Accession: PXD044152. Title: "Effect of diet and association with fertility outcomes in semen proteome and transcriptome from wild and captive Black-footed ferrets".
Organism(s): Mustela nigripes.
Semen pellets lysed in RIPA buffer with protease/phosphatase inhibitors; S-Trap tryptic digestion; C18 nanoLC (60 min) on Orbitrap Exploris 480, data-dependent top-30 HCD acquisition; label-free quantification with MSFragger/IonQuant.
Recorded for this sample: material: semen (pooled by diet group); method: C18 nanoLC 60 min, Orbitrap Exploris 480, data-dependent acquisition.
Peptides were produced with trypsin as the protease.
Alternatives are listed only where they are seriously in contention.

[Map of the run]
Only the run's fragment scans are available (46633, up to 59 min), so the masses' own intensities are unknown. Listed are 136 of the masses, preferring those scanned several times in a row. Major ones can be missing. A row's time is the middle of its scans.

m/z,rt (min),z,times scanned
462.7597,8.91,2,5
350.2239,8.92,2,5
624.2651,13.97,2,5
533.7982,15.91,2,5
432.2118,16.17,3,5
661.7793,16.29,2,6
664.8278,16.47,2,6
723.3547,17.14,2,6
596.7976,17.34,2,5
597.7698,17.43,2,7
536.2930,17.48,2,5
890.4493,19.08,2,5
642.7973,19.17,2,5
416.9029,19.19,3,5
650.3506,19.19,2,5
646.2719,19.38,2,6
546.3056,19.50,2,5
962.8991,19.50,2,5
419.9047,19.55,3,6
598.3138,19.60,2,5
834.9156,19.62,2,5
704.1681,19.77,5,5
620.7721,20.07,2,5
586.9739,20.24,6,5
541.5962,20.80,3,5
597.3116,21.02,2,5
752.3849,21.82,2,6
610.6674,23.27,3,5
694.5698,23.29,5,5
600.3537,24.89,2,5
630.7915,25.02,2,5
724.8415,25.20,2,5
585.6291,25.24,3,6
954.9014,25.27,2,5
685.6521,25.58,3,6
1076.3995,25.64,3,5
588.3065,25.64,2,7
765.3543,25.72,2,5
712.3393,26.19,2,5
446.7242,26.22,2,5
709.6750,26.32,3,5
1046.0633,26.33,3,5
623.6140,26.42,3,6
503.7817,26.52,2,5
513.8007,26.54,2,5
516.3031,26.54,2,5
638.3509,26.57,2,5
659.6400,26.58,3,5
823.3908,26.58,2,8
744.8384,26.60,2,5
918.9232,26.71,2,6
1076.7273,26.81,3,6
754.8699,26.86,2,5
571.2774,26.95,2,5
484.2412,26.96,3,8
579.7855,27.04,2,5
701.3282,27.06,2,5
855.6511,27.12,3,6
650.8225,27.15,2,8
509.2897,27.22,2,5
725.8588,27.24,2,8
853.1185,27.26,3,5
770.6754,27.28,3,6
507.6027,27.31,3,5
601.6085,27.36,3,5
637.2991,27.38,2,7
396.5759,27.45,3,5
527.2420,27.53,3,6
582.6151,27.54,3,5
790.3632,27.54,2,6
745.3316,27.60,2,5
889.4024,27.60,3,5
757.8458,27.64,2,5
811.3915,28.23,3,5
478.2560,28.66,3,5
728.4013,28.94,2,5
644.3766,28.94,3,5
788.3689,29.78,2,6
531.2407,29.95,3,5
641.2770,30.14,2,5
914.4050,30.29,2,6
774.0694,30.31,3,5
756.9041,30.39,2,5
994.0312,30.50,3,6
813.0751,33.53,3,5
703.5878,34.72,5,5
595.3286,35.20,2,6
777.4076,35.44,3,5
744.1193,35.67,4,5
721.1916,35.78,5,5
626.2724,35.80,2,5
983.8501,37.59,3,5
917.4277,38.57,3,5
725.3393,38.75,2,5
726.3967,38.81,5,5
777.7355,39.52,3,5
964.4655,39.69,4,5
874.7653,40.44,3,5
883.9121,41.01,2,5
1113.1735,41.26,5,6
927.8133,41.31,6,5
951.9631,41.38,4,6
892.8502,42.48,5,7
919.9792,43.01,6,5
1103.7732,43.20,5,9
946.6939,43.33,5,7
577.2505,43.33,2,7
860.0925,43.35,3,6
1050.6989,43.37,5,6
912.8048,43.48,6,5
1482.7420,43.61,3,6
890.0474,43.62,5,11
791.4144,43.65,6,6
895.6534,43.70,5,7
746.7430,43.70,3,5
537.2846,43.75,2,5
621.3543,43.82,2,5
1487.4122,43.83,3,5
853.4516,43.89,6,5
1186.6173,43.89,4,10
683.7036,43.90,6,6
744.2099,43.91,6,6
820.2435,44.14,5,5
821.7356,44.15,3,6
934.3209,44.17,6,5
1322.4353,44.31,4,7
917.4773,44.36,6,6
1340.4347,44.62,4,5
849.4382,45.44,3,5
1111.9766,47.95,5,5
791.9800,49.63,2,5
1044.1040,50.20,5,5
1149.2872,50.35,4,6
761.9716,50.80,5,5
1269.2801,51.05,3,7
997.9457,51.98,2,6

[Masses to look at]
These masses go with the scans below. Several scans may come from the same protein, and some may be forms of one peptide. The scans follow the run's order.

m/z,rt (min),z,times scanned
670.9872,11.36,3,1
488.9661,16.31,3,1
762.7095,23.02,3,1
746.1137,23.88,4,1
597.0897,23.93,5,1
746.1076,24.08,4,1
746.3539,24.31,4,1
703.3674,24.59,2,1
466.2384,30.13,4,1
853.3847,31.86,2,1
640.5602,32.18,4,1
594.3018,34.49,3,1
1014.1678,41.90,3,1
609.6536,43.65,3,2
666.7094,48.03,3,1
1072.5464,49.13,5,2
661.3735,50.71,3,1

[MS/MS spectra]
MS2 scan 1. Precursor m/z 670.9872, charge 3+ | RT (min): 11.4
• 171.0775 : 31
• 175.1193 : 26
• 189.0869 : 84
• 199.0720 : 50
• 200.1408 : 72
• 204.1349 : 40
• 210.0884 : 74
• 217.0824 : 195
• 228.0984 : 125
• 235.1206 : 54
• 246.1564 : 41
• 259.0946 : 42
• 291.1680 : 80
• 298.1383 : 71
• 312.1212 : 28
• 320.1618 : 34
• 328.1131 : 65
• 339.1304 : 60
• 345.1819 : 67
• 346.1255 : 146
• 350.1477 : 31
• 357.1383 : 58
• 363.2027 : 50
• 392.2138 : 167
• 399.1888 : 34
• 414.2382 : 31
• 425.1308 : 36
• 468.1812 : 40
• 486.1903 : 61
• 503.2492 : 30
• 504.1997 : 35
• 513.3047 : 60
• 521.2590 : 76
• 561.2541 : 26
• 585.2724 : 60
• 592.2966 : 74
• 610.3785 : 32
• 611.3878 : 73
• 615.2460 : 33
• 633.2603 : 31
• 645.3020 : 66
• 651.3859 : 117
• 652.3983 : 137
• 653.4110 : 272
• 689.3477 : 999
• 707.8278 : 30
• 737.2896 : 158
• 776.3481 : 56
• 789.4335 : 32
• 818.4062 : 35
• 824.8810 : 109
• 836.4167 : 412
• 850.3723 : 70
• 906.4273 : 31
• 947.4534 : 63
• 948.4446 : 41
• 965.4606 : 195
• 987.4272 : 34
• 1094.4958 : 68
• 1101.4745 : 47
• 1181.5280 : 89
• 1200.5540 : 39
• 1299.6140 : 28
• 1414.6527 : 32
Annotation: 175.1193: y1 +R, 246.1564: y2 +A, 737.2896: y6, 850.3723: y7 +L, 987.4272: y8 +H, 1101.4745: y9 +N, 1200.5540: y10 +V, 1299.6140: y11 +V, 1414.6527: y12 +D, 707.8278: y12++, 776.3481: y13++ +H, 824.8810: y14++ +P, 200.1408: b2 +AK, 363.2027: b3 +Y
Match: AKYPHDVVNHLSC[+57.0215]DEAR (fairly confident)
Probably co-isolated: GTSEEFPAETSGK (2+, m/z 670.31): 204.1349: y2, 291.1680: y3, 392.2138: y4, 521.2590: y5, 592.2966: y6, 689.3477: y7, 836.4167: y8, 965.4606: y9, 1094.4958: y10, 1181.5280: y11

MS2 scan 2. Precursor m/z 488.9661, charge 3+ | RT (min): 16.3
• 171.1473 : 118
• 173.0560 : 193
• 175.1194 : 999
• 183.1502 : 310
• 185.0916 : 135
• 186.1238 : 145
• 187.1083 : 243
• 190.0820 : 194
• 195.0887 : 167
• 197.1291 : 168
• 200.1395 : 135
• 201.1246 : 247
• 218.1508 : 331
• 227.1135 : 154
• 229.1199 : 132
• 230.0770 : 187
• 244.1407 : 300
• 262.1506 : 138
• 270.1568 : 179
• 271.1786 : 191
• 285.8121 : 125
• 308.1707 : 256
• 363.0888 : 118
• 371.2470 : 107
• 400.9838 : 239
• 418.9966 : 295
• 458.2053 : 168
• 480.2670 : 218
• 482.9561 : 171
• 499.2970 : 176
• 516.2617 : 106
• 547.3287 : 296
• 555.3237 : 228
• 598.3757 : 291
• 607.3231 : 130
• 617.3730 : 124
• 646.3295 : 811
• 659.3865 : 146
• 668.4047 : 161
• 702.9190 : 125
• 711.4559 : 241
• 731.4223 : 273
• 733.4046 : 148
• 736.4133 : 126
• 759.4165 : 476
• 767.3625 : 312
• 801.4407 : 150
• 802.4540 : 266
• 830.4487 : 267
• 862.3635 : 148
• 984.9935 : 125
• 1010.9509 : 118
Annotation: 175.1194: y1 +R, 371.2470: y3 +PV, 186.1238: y3++, 499.2970: y4 +Q, 598.3757: y5 +V, 711.4559: y6 +L, 270.1568: b4++, 547.3287: b9++, 736.4133: b6-NH3, 482.9561: p-NH3+++
Match: RRPELTLVQPVR at M+1 (confident)

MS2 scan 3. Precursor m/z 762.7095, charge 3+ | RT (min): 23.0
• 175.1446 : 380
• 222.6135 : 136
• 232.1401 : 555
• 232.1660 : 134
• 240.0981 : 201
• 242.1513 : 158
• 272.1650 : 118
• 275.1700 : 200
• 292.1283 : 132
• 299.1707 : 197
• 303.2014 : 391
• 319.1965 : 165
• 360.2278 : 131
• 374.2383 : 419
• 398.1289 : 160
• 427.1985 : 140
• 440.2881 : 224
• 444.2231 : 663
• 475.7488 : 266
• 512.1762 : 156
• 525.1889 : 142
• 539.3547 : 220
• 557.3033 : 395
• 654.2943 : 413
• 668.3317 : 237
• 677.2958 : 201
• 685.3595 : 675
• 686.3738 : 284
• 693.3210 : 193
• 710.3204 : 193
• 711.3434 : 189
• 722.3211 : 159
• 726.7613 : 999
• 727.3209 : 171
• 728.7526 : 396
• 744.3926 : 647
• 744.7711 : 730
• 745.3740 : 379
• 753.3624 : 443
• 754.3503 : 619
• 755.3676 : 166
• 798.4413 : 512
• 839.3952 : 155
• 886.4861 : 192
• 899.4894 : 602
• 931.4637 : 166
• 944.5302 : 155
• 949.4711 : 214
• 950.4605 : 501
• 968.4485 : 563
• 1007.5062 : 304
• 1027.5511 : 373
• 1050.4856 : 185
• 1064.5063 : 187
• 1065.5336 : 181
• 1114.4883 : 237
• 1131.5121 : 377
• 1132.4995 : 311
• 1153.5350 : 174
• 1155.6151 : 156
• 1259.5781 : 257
Annotation: 232.1401: y2 +GR, 444.2231: y4 +PD, 222.6135: y4++, 557.3033: y5 +L, 685.3595: y6 +Q, 798.4413: y7 +L, 899.4894: y8 +T, 1027.5511: y9 +Q, 1155.6151: y10 +Q, 711.3434: b6, 839.3952: b7 +Q, 968.4485: b8 +E, 1131.5121: b9 +Y, 1259.5781: b10 +Q, 427.1985: y4-NH3, 668.3317: y6-NH3, 240.0981: b2-H2O, 693.3210: b6-H2O, 1114.4883: b9-NH3
Match: EQARPEQEYQQTLQLPDGR (confident)

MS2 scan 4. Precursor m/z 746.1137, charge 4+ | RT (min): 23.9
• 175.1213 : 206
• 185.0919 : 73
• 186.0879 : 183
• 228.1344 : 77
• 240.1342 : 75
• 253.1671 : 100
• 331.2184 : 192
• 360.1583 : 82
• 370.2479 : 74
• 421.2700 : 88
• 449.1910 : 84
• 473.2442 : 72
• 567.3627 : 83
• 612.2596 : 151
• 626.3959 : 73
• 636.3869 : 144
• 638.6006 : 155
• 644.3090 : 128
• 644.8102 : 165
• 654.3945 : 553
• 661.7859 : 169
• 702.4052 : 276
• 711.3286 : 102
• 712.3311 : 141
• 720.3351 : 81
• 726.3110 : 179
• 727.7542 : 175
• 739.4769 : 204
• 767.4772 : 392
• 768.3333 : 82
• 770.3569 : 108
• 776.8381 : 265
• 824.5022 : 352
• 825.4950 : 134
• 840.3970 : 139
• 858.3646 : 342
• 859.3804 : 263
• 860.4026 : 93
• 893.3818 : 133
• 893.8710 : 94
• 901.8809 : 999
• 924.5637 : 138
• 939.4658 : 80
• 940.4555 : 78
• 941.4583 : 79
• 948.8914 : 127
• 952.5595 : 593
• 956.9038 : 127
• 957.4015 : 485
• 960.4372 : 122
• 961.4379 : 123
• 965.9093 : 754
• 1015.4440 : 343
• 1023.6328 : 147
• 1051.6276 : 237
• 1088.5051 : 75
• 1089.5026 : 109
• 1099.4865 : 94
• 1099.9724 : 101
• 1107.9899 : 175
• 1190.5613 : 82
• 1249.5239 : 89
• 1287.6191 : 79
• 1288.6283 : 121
Annotation: 175.1213: y1 +R, 331.2184: y2 +R, 661.7859: y10++, 726.3110: y11++ +E, 776.8381: y12++ +T, 858.3646: y13++ +Y, 901.8809: y14++ +S, 965.9093: y15++ +Q, 1015.4440: y16++ +V, 1107.9899: y18++ +GQ, 567.3627: b5, 654.3945: b6 +S, 767.4772: b7 +I, 824.5022: b8 +G, 952.5595: b9 +Q, 1051.6276: b10 +V, 956.9038: y15-H2O++, 957.4015: y15-NH3++, 253.1671: b2-NH3, 636.3869: b6-H2O, 626.3959: a6, 924.5637: a9, 1023.6328: a10, 186.0879: internal-GQ, 228.1344: internal-QV
Match: IRPISSIGQVQSYTEHYC[+57.0215]NNSTDRR (confident)

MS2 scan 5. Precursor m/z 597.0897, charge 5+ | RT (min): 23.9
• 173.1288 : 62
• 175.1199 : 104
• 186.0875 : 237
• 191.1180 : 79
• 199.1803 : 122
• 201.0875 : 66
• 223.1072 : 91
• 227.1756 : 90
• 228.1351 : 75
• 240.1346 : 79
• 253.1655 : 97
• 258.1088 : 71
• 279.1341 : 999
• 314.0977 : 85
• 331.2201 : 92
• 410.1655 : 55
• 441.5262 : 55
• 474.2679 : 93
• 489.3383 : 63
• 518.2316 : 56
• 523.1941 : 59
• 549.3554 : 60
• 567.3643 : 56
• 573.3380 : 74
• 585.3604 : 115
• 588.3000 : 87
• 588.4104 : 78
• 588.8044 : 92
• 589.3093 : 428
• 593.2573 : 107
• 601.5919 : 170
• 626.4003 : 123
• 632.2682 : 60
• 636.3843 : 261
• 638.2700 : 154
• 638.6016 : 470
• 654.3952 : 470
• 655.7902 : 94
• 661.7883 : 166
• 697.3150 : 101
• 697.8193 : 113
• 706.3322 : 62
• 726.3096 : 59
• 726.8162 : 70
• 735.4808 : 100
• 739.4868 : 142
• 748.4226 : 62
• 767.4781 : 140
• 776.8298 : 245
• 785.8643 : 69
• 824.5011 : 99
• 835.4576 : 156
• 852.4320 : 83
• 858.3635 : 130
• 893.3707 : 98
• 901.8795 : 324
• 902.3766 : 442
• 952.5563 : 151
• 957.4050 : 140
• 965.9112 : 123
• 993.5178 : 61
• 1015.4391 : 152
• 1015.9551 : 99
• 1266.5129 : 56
The same neutral mass as scan 4, in a different charge state and at about the same time. The peaks in common include that scan's y2, y10++, y11++, y12++, y13++, y14++, y15++ and y16++.
Annotation: 175.1199: y1 +R, 331.2201: y2 +R, 593.2573: y9++, 661.7883: y10++ +H, 441.5262: y10+++, 726.3096: y11++ +E, 776.8298: y12++ +T, 858.3635: y13++ +Y, 901.8795: y14++ +S, 601.5919: y14+++, 965.9112: y15++ +Q, 1015.4391: y16++ +V, 567.3643: b5, 654.3952: b6 +S, 767.4781: b7 +I, 824.5011: b8 +G, 952.5563: b9 +Q, 893.3707: y14-NH3++, 957.4050: y15-NH3++, 253.1655: b2-NH3, 549.3554: b5-H2O, 636.3843: b6-H2O, 626.4003: a6, 739.4868: a7, 726.8162: y11++ M+1, 902.3766: y14++ M+1
Match: IRPISSIGQVQSYTEHYC[+57.0215]NNSTDRR (confident)

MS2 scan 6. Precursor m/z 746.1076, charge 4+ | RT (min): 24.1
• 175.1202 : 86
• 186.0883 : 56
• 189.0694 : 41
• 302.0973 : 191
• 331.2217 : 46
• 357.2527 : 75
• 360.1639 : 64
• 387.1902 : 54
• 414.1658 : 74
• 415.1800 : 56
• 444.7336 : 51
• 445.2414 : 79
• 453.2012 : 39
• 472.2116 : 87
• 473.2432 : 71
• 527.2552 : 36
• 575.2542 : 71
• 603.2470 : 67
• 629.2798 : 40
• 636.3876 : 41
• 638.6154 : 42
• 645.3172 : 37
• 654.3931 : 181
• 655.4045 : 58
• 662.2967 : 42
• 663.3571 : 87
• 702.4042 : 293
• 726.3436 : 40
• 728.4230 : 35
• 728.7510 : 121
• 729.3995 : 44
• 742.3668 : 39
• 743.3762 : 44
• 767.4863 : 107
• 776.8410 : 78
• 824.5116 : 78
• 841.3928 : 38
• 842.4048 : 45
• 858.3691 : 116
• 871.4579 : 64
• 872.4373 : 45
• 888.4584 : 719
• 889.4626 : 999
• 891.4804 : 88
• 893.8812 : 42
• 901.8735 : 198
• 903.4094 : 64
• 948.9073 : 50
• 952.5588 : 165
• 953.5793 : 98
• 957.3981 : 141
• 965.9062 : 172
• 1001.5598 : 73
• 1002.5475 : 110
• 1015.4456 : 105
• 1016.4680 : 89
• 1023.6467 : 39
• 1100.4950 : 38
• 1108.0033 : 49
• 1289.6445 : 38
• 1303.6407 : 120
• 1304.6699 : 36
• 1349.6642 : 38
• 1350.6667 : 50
Same neutral mass as scan 5, at another charge and at about the same time. Recurring here: scan 5's b9, y1, y2, y12++, y13++, y14++, y15++ and y16++.
Annotation: 175.1202: y1 +R, 331.2217: y2 +R, 776.8410: y12++, 858.3691: y13++ +Y, 901.8735: y14++ +S, 965.9062: y15++ +Q, 1015.4456: y16++ +V, 1108.0033: y18++ +GQ, 654.3931: b6, 767.4863: b7 +I, 824.5116: b8 +G, 952.5588: b9 +Q, 957.3981: y15-NH3++, 636.3876: b6-H2O
Match: IRPISSIGQVQSYTEHYC[+57.0215]NNSTDRR (fairly confident)

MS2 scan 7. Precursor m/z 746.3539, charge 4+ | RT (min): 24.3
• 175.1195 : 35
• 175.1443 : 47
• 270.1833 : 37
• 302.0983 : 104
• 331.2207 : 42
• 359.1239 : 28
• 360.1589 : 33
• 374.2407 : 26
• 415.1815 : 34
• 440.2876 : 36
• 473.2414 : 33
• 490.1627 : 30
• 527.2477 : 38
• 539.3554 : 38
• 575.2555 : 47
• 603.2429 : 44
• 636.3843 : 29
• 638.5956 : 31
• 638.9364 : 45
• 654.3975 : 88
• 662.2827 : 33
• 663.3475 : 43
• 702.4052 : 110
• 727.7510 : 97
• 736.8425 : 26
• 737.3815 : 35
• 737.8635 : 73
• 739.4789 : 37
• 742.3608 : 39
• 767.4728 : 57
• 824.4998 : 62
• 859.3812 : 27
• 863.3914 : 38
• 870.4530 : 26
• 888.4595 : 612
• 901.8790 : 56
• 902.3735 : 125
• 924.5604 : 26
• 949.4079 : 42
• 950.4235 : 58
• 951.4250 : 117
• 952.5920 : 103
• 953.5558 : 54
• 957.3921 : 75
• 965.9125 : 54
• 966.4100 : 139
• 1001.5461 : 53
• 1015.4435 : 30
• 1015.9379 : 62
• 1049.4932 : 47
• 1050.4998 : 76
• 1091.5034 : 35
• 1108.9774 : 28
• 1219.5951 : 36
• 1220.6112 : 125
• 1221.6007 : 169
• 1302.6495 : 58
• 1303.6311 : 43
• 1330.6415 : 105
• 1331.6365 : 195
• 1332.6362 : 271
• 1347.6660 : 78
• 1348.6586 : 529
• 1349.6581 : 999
Annotation: 175.1195: y1 +R, 331.2207: y2 +R, 863.3914: y7, 662.2827: y10++ +HYC[+57.0215], 902.3735: y14++, 966.4100: y15++ +Q, 1015.9379: y16++ +V, 654.3975: b6, 767.4728: b7 +I, 824.4998: b8 +G, 957.3921: y15-H2O++, 636.3843: b6-H2O
Match: IRPISSIGQVQSYTEHYC[+57.0215]N[+0.9840]NSTDRR (tentative); alternatively IRPISSIGQVQSYTEHYC[+57.0215]NN[+0.9840]STDRR (tentative)
Positional isomers that this scan does not fully resolve.

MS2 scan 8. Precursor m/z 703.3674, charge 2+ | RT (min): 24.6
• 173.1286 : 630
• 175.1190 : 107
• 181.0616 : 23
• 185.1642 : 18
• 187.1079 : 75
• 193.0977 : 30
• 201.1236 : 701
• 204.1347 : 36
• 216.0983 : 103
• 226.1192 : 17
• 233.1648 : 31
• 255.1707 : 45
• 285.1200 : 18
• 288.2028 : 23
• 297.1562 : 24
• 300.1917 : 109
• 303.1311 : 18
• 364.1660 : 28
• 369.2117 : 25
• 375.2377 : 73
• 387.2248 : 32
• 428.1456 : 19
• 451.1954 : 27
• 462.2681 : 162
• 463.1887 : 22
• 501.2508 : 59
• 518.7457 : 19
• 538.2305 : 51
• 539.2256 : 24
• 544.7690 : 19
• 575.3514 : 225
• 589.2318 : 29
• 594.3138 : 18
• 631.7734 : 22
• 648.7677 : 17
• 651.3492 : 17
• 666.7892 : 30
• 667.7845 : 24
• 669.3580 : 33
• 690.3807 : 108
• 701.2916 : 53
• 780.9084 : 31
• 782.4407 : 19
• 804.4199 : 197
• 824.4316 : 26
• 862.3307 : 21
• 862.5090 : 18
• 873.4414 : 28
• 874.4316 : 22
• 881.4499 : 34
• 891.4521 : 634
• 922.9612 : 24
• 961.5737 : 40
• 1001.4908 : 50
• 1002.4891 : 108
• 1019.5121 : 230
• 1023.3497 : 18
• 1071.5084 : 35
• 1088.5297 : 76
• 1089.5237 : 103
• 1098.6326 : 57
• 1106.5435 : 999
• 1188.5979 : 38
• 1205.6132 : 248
Annotation: 175.1190: y1 +R, 288.2028: y2 +L, 375.2377: y3 +S, 462.2681: y4 +S, 575.3514: y5 +L, 690.3807: y6 +D, 804.4199: y7 +N, 891.4521: y8 +S, 1019.5121: y9 +Q, 1106.5435: y10 +S, 1205.6132: y11 +V, 201.1236: b2 +SL, 300.1917: b3 +V, 387.2248: b4 +S, 873.4414: y8-H2O, 874.4316: y8-NH3, 1002.4891: y9-NH3, 501.2508: y9-H2O++, 1088.5297: y10-H2O, 1089.5237: y10-NH3, 544.7690: y10-H2O++, 369.2117: b4-H2O, 173.1286: a2, 187.1079: internal-VS, 216.0983: internal-SQ, 285.1200: internal-SQS-H2O, 303.1311: internal-SQS
Match: SLVSQSNDLSSLR (confident)

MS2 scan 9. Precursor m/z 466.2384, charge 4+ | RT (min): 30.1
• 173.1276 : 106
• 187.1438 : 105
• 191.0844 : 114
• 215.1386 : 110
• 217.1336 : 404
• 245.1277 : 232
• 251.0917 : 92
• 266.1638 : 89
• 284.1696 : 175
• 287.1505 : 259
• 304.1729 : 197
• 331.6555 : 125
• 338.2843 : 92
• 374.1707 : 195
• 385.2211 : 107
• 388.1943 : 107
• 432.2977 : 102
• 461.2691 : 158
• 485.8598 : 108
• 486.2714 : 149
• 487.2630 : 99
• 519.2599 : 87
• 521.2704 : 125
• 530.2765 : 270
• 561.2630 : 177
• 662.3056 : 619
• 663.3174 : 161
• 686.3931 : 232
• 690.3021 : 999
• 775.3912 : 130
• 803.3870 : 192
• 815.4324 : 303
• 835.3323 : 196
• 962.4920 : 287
Annotation: 284.1696: y2 +HK, 385.2211: y3 +T, 486.2714: y4 +T, 686.3931: y6 +SL, 815.4324: y7 +E, 962.4920: y8 +F, 530.2765: y9++ +P, 304.1729: b2 +FR, 561.2630: b4 +PC[+57.0215], 690.3021: b5 +E, 803.3870: b6 +I, 266.1638: y2-H2O, 521.2704: y9-H2O++, 287.1505: b2-NH3, 662.3056: a5, 775.3912: a6, 187.1438: internal-LT-CO, 215.1386: internal-LT, 217.1336: internal-PF-CO, 245.1277: internal-PF, 374.1707: internal-PFE
Match: FRPC[+57.0215]EIPFESLTTHK (confident)

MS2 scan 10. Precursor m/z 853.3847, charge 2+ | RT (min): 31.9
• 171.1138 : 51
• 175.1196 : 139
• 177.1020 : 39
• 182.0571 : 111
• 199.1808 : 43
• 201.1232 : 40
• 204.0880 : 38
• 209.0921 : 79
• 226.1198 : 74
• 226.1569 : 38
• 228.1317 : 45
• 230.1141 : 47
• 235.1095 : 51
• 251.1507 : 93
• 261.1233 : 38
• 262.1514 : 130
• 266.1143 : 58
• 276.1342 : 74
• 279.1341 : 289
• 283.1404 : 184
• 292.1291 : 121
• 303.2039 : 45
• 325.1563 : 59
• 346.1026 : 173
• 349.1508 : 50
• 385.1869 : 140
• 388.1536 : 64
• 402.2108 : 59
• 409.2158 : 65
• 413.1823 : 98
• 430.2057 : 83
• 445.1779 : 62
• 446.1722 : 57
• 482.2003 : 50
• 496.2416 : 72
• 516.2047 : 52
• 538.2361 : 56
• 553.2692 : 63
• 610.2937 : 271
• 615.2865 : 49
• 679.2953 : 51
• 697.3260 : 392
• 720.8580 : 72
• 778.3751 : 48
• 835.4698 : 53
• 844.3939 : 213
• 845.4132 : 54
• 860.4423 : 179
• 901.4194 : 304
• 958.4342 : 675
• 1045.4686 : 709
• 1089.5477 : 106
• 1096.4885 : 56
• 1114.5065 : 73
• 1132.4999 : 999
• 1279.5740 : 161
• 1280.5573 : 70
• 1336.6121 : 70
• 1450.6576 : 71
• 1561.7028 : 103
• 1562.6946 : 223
Annotation: -
Match: no reliable match

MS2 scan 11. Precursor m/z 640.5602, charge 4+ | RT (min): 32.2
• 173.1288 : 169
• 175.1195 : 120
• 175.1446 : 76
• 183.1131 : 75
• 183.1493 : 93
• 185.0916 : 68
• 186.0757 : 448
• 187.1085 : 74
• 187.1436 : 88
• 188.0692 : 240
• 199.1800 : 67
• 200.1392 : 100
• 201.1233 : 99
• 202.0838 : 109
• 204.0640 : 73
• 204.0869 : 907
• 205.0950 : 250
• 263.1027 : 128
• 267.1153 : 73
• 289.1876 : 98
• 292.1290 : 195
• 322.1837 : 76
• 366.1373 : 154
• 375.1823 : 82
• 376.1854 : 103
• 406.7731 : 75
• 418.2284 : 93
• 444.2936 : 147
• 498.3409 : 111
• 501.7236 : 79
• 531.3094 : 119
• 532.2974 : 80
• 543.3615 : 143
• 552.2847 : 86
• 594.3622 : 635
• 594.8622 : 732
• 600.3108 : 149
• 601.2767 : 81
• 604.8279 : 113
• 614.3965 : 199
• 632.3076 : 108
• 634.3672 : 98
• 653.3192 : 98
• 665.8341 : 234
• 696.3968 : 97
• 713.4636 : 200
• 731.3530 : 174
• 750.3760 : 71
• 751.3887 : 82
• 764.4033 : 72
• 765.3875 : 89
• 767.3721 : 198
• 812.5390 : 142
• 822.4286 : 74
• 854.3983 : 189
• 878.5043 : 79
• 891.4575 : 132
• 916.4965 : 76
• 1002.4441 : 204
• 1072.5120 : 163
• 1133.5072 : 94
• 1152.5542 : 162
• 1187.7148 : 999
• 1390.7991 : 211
Annotation: 175.1195: y1 +R, 322.1837: y2 +F, 552.2847: y4 +TE, 653.3192: y5 +T, 767.3721: y6 +N, 854.3983: y7 +S, 201.1233: b2 +SL, 665.8341: b12++, 731.3530: b13++ +M, 375.1823: y6-H2O++, 183.1131: b2-H2O, 173.1288: a2
Match: SLKPATRPC[+57.0215]GFDMPFSNTTEFR (fairly confident)

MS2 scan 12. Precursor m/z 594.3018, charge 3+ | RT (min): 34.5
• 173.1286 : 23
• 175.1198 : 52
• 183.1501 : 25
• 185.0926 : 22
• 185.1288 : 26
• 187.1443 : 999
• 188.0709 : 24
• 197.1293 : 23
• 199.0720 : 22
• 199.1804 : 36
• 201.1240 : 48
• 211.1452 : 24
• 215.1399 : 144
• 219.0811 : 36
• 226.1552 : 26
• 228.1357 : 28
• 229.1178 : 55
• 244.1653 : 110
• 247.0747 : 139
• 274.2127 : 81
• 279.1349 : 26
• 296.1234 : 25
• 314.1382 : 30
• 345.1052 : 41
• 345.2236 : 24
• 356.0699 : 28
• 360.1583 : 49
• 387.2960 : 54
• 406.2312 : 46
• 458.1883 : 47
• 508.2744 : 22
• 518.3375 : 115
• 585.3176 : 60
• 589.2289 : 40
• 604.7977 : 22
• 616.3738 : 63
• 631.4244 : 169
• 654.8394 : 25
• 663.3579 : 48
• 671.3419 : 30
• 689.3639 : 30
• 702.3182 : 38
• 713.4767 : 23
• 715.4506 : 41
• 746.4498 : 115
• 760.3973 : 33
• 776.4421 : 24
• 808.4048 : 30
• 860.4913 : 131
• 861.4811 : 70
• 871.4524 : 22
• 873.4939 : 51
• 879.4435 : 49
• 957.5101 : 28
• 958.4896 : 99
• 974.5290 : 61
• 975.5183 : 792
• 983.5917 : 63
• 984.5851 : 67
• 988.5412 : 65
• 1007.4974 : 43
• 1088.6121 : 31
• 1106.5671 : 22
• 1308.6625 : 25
Annotation: 244.1653: y2 +PK, 508.2744: y4 +TY, 671.3419: y5 +Y, 808.4048: y6 +H, 879.4435: y7 +A, 1007.4974: y8 +Q, 1106.5671: y9 +V, 1308.6625: y11 +TT, 654.8394: y11++, 247.0747: b2 +MD, 360.1583: b3 +L, 226.1552: y2-H2O, 219.0811: a2
Match: MDLLTTVQAHYTYPK (fairly confident)

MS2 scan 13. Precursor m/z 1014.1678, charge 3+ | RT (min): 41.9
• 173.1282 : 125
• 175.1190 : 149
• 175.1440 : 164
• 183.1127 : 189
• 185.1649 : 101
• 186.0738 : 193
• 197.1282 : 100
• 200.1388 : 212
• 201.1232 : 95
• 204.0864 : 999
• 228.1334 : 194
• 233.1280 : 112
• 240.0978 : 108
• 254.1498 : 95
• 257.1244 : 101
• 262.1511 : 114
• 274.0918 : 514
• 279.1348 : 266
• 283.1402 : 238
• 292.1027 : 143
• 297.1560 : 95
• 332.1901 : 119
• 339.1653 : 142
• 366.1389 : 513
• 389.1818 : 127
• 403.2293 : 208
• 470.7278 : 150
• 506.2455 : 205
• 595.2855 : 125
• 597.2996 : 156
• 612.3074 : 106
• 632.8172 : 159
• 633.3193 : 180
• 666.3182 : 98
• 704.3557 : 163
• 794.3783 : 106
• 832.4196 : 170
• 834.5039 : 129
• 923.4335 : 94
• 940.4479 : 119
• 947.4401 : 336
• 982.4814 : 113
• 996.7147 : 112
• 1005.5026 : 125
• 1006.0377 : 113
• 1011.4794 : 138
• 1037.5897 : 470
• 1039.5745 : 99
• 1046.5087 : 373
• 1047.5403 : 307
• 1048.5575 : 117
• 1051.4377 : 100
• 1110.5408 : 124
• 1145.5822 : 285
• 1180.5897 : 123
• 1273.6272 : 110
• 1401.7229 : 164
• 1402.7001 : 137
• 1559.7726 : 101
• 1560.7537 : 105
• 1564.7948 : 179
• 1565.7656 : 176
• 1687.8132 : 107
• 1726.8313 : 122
Annotation: 332.1901: y3 +GQK, 403.2293: y4 +A, 633.3193: y6 +TE, 704.3557: y7 +A, 832.4196: y8 +Q, 947.4401: y9 +D, 1046.5087: y10 +V, 1145.5822: y11 +V, 1273.6272: y12 +Q, 1401.7229: y13 +Q, 1559.7726: y15 +SA, 1687.8132: y17 +GA, 257.1244: b2 +QQ, 612.3074: b6, 940.4479: b9 +AQE, 1011.4794: b10 +A, 1110.5408: b11 +V, 240.0978: b2-NH3, 339.1653: b3-NH3, 595.2855: b6-NH3, 666.3182: b7-NH3, 794.3783: b8-NH3, 923.4335: b9-NH3
Match: QQVQGAAQEAVTAAGASAQQVVDQATEAGQK (confident)

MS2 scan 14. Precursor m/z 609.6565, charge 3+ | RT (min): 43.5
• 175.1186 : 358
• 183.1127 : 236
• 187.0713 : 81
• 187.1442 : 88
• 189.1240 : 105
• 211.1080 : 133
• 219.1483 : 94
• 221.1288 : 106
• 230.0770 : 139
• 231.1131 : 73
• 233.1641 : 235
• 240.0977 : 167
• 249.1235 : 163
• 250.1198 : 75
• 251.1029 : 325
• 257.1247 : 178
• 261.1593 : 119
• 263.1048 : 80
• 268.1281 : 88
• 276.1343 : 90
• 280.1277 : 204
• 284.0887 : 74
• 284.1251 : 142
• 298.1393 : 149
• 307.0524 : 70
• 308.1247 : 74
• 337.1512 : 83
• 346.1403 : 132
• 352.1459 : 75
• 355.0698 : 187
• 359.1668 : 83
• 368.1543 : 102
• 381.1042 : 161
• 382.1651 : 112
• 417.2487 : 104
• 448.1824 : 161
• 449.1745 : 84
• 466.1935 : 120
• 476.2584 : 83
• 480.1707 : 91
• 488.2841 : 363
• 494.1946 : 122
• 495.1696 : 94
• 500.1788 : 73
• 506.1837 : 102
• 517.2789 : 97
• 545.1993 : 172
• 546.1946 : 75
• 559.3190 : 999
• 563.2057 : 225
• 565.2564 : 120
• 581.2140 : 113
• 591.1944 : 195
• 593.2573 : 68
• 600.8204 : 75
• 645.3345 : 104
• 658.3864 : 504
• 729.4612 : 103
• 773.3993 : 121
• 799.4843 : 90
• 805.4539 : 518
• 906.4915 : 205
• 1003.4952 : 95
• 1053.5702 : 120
Annotation: 175.1186: y1 +R, 417.2487: y3 +LE, 488.2841: y4 +A, 559.3190: y5 +A, 658.3864: y6 +V, 805.4539: y7 +F, 1053.5702: y9 +FT, 261.1593: b2 +LF, 517.2789: b4 +QQ, 645.3345: b5 +Q, 773.3993: b6 +Q, 1003.4952: b8-H2O, 233.1641: a2
Match: LFQQQQFTFVAALER at M+1 (confident)

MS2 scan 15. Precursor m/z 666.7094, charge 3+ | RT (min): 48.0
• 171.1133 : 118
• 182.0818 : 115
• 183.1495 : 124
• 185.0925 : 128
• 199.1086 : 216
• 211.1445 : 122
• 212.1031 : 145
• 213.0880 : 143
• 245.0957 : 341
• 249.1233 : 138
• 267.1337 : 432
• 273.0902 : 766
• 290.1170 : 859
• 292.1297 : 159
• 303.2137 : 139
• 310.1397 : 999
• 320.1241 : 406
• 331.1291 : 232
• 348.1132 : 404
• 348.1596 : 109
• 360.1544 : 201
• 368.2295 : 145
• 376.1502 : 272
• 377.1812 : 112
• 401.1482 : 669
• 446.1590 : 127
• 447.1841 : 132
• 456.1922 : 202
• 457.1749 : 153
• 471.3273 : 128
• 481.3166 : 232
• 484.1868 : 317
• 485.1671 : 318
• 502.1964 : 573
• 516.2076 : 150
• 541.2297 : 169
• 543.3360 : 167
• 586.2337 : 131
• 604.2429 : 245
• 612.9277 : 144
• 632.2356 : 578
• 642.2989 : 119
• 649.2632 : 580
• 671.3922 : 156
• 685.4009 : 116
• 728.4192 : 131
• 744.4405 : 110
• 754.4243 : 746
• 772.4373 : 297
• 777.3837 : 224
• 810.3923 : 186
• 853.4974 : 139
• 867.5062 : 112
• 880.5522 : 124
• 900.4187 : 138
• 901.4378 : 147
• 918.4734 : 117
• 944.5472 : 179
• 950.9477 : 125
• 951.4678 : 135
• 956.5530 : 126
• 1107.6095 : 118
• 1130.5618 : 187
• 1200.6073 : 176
Annotation: 944.5472: y8, 642.2989: b6, 880.5522: y8-CH4SO, 810.3923: b8-H2O
Match: NHYGGIVSLIPIVLDLM[+15.9949]K (tentative)

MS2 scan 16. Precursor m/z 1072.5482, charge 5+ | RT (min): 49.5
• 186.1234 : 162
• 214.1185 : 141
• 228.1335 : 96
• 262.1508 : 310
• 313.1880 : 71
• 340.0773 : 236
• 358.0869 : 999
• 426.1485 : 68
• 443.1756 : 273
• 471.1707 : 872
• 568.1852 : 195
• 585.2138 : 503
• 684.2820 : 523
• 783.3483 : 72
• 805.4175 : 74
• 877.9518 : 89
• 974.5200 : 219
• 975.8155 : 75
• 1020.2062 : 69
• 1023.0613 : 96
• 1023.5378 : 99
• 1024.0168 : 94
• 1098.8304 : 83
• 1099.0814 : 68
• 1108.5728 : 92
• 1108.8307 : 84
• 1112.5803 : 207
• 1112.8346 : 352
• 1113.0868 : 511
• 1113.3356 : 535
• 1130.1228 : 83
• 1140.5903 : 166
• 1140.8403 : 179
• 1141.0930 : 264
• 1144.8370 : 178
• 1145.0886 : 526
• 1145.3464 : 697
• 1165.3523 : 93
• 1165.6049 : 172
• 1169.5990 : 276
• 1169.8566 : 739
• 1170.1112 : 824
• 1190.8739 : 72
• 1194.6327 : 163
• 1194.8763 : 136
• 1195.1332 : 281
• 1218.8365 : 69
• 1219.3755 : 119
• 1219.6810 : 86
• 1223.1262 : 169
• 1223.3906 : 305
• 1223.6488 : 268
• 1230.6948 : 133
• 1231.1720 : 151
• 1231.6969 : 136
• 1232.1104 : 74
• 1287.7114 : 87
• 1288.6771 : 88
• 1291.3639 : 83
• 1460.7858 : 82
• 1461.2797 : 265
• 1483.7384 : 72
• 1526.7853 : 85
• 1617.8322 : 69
Annotation: -
Match: no confident match

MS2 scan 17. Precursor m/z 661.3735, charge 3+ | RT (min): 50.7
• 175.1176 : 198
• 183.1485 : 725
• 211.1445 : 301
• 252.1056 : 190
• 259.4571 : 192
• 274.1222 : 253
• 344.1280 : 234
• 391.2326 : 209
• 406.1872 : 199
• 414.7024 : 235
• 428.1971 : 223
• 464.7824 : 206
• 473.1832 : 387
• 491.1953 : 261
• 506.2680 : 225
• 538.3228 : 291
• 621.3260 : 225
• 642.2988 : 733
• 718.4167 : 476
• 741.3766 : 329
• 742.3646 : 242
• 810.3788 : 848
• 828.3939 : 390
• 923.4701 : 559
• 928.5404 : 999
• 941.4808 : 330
Annotation: 391.2326: y3 +LMK, 506.2680: y4 +D, 718.4167: y6 +VL, 928.5404: y8 +PI, 464.7824: y8++, 252.1056: b2 +NH, 642.2988: b6, 741.3766: b7 +V, 828.3939: b8 +S, 414.7024: b8++, 941.4808: b9 +L, 810.3788: b8-H2O, 406.1872: b8-NH3++, 923.4701: b9-H2O, 183.1485: internal-IP-CO, 211.1445: internal-IP, 538.3228: internal-PIVLD
Match: NHYGGIVSLIPIVLDLMK (confident)

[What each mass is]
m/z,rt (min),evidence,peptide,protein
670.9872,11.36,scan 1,AKYPHDVVNHLSC[+57.0215]DEAR,SPACA9
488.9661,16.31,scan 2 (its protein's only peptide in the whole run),RRPELTLVQPVR at M+1,ACTL9 (rests on one peptide)
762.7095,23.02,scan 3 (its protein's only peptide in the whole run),EQARPEQEYQQTLQLPDGR,ACTL9 (rests on one peptide)
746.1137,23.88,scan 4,IRPISSIGQVQSYTEHYC[+57.0215]NNSTDRR,SPACA9
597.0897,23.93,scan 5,IRPISSIGQVQSYTEHYC[+57.0215]NNSTDRR,SPACA9
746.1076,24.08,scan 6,IRPISSIGQVQSYTEHYC[+57.0215]NNSTDRR,SPACA9
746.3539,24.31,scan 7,IRPISSIGQVQSYTEHYC[+57.0215]N[+0.9840]NSTDRR (site uncertain),SPACA9
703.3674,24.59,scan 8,SLVSQSNDLSSLR,SPACA9
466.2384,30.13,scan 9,FRPC[+57.0215]EIPFESLTTHK,SAXO1
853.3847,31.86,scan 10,unknown,-
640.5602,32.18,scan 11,SLKPATRPC[+57.0215]GFDMPFSNTTEFR,SAXO1
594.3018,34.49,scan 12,MDLLTTVQAHYTYPK,SAXO1
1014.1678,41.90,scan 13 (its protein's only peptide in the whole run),QQVQGAAQEAVTAAGASAQQVVDQATEAGQK,ADIRF (rests on one peptide)
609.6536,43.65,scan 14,LFQQQQFTFVAALER at M+1,SPACA9
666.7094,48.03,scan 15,NHYGGIVSLIPIVLDLM[+15.9949]K (uncertain),"SPACA9, if the peptide is right"
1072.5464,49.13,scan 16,unknown,-
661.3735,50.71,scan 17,NHYGGIVSLIPIVLDLMK,SPACA9

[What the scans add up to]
- Scans 1, 4, 5, 6, 7, 8, 14 and 17: 5 peptides of Sperm acrosome associated 9 (SPACA9, M3YM45, Mustela putorius). These scans cover residues 17-31, 40-64 and 102-149 of its 226 residues. Scan 15 may belong here too.
- Scans 2 and 3: 2 peptides of Actin like 9 (ACTL9, M3Y708, Mustela putorius). These scans cover residues 119-130 and 283-301 of its 431 residues.
- Scans 9, 11 and 12: 3 peptides of Stabilizer of axonemal microtubules 1 (SAXO1, A0A8U0S3C7, Mustela putorius). These scans cover residues 230-244, 257-278 and 304-318 of its 477 residues.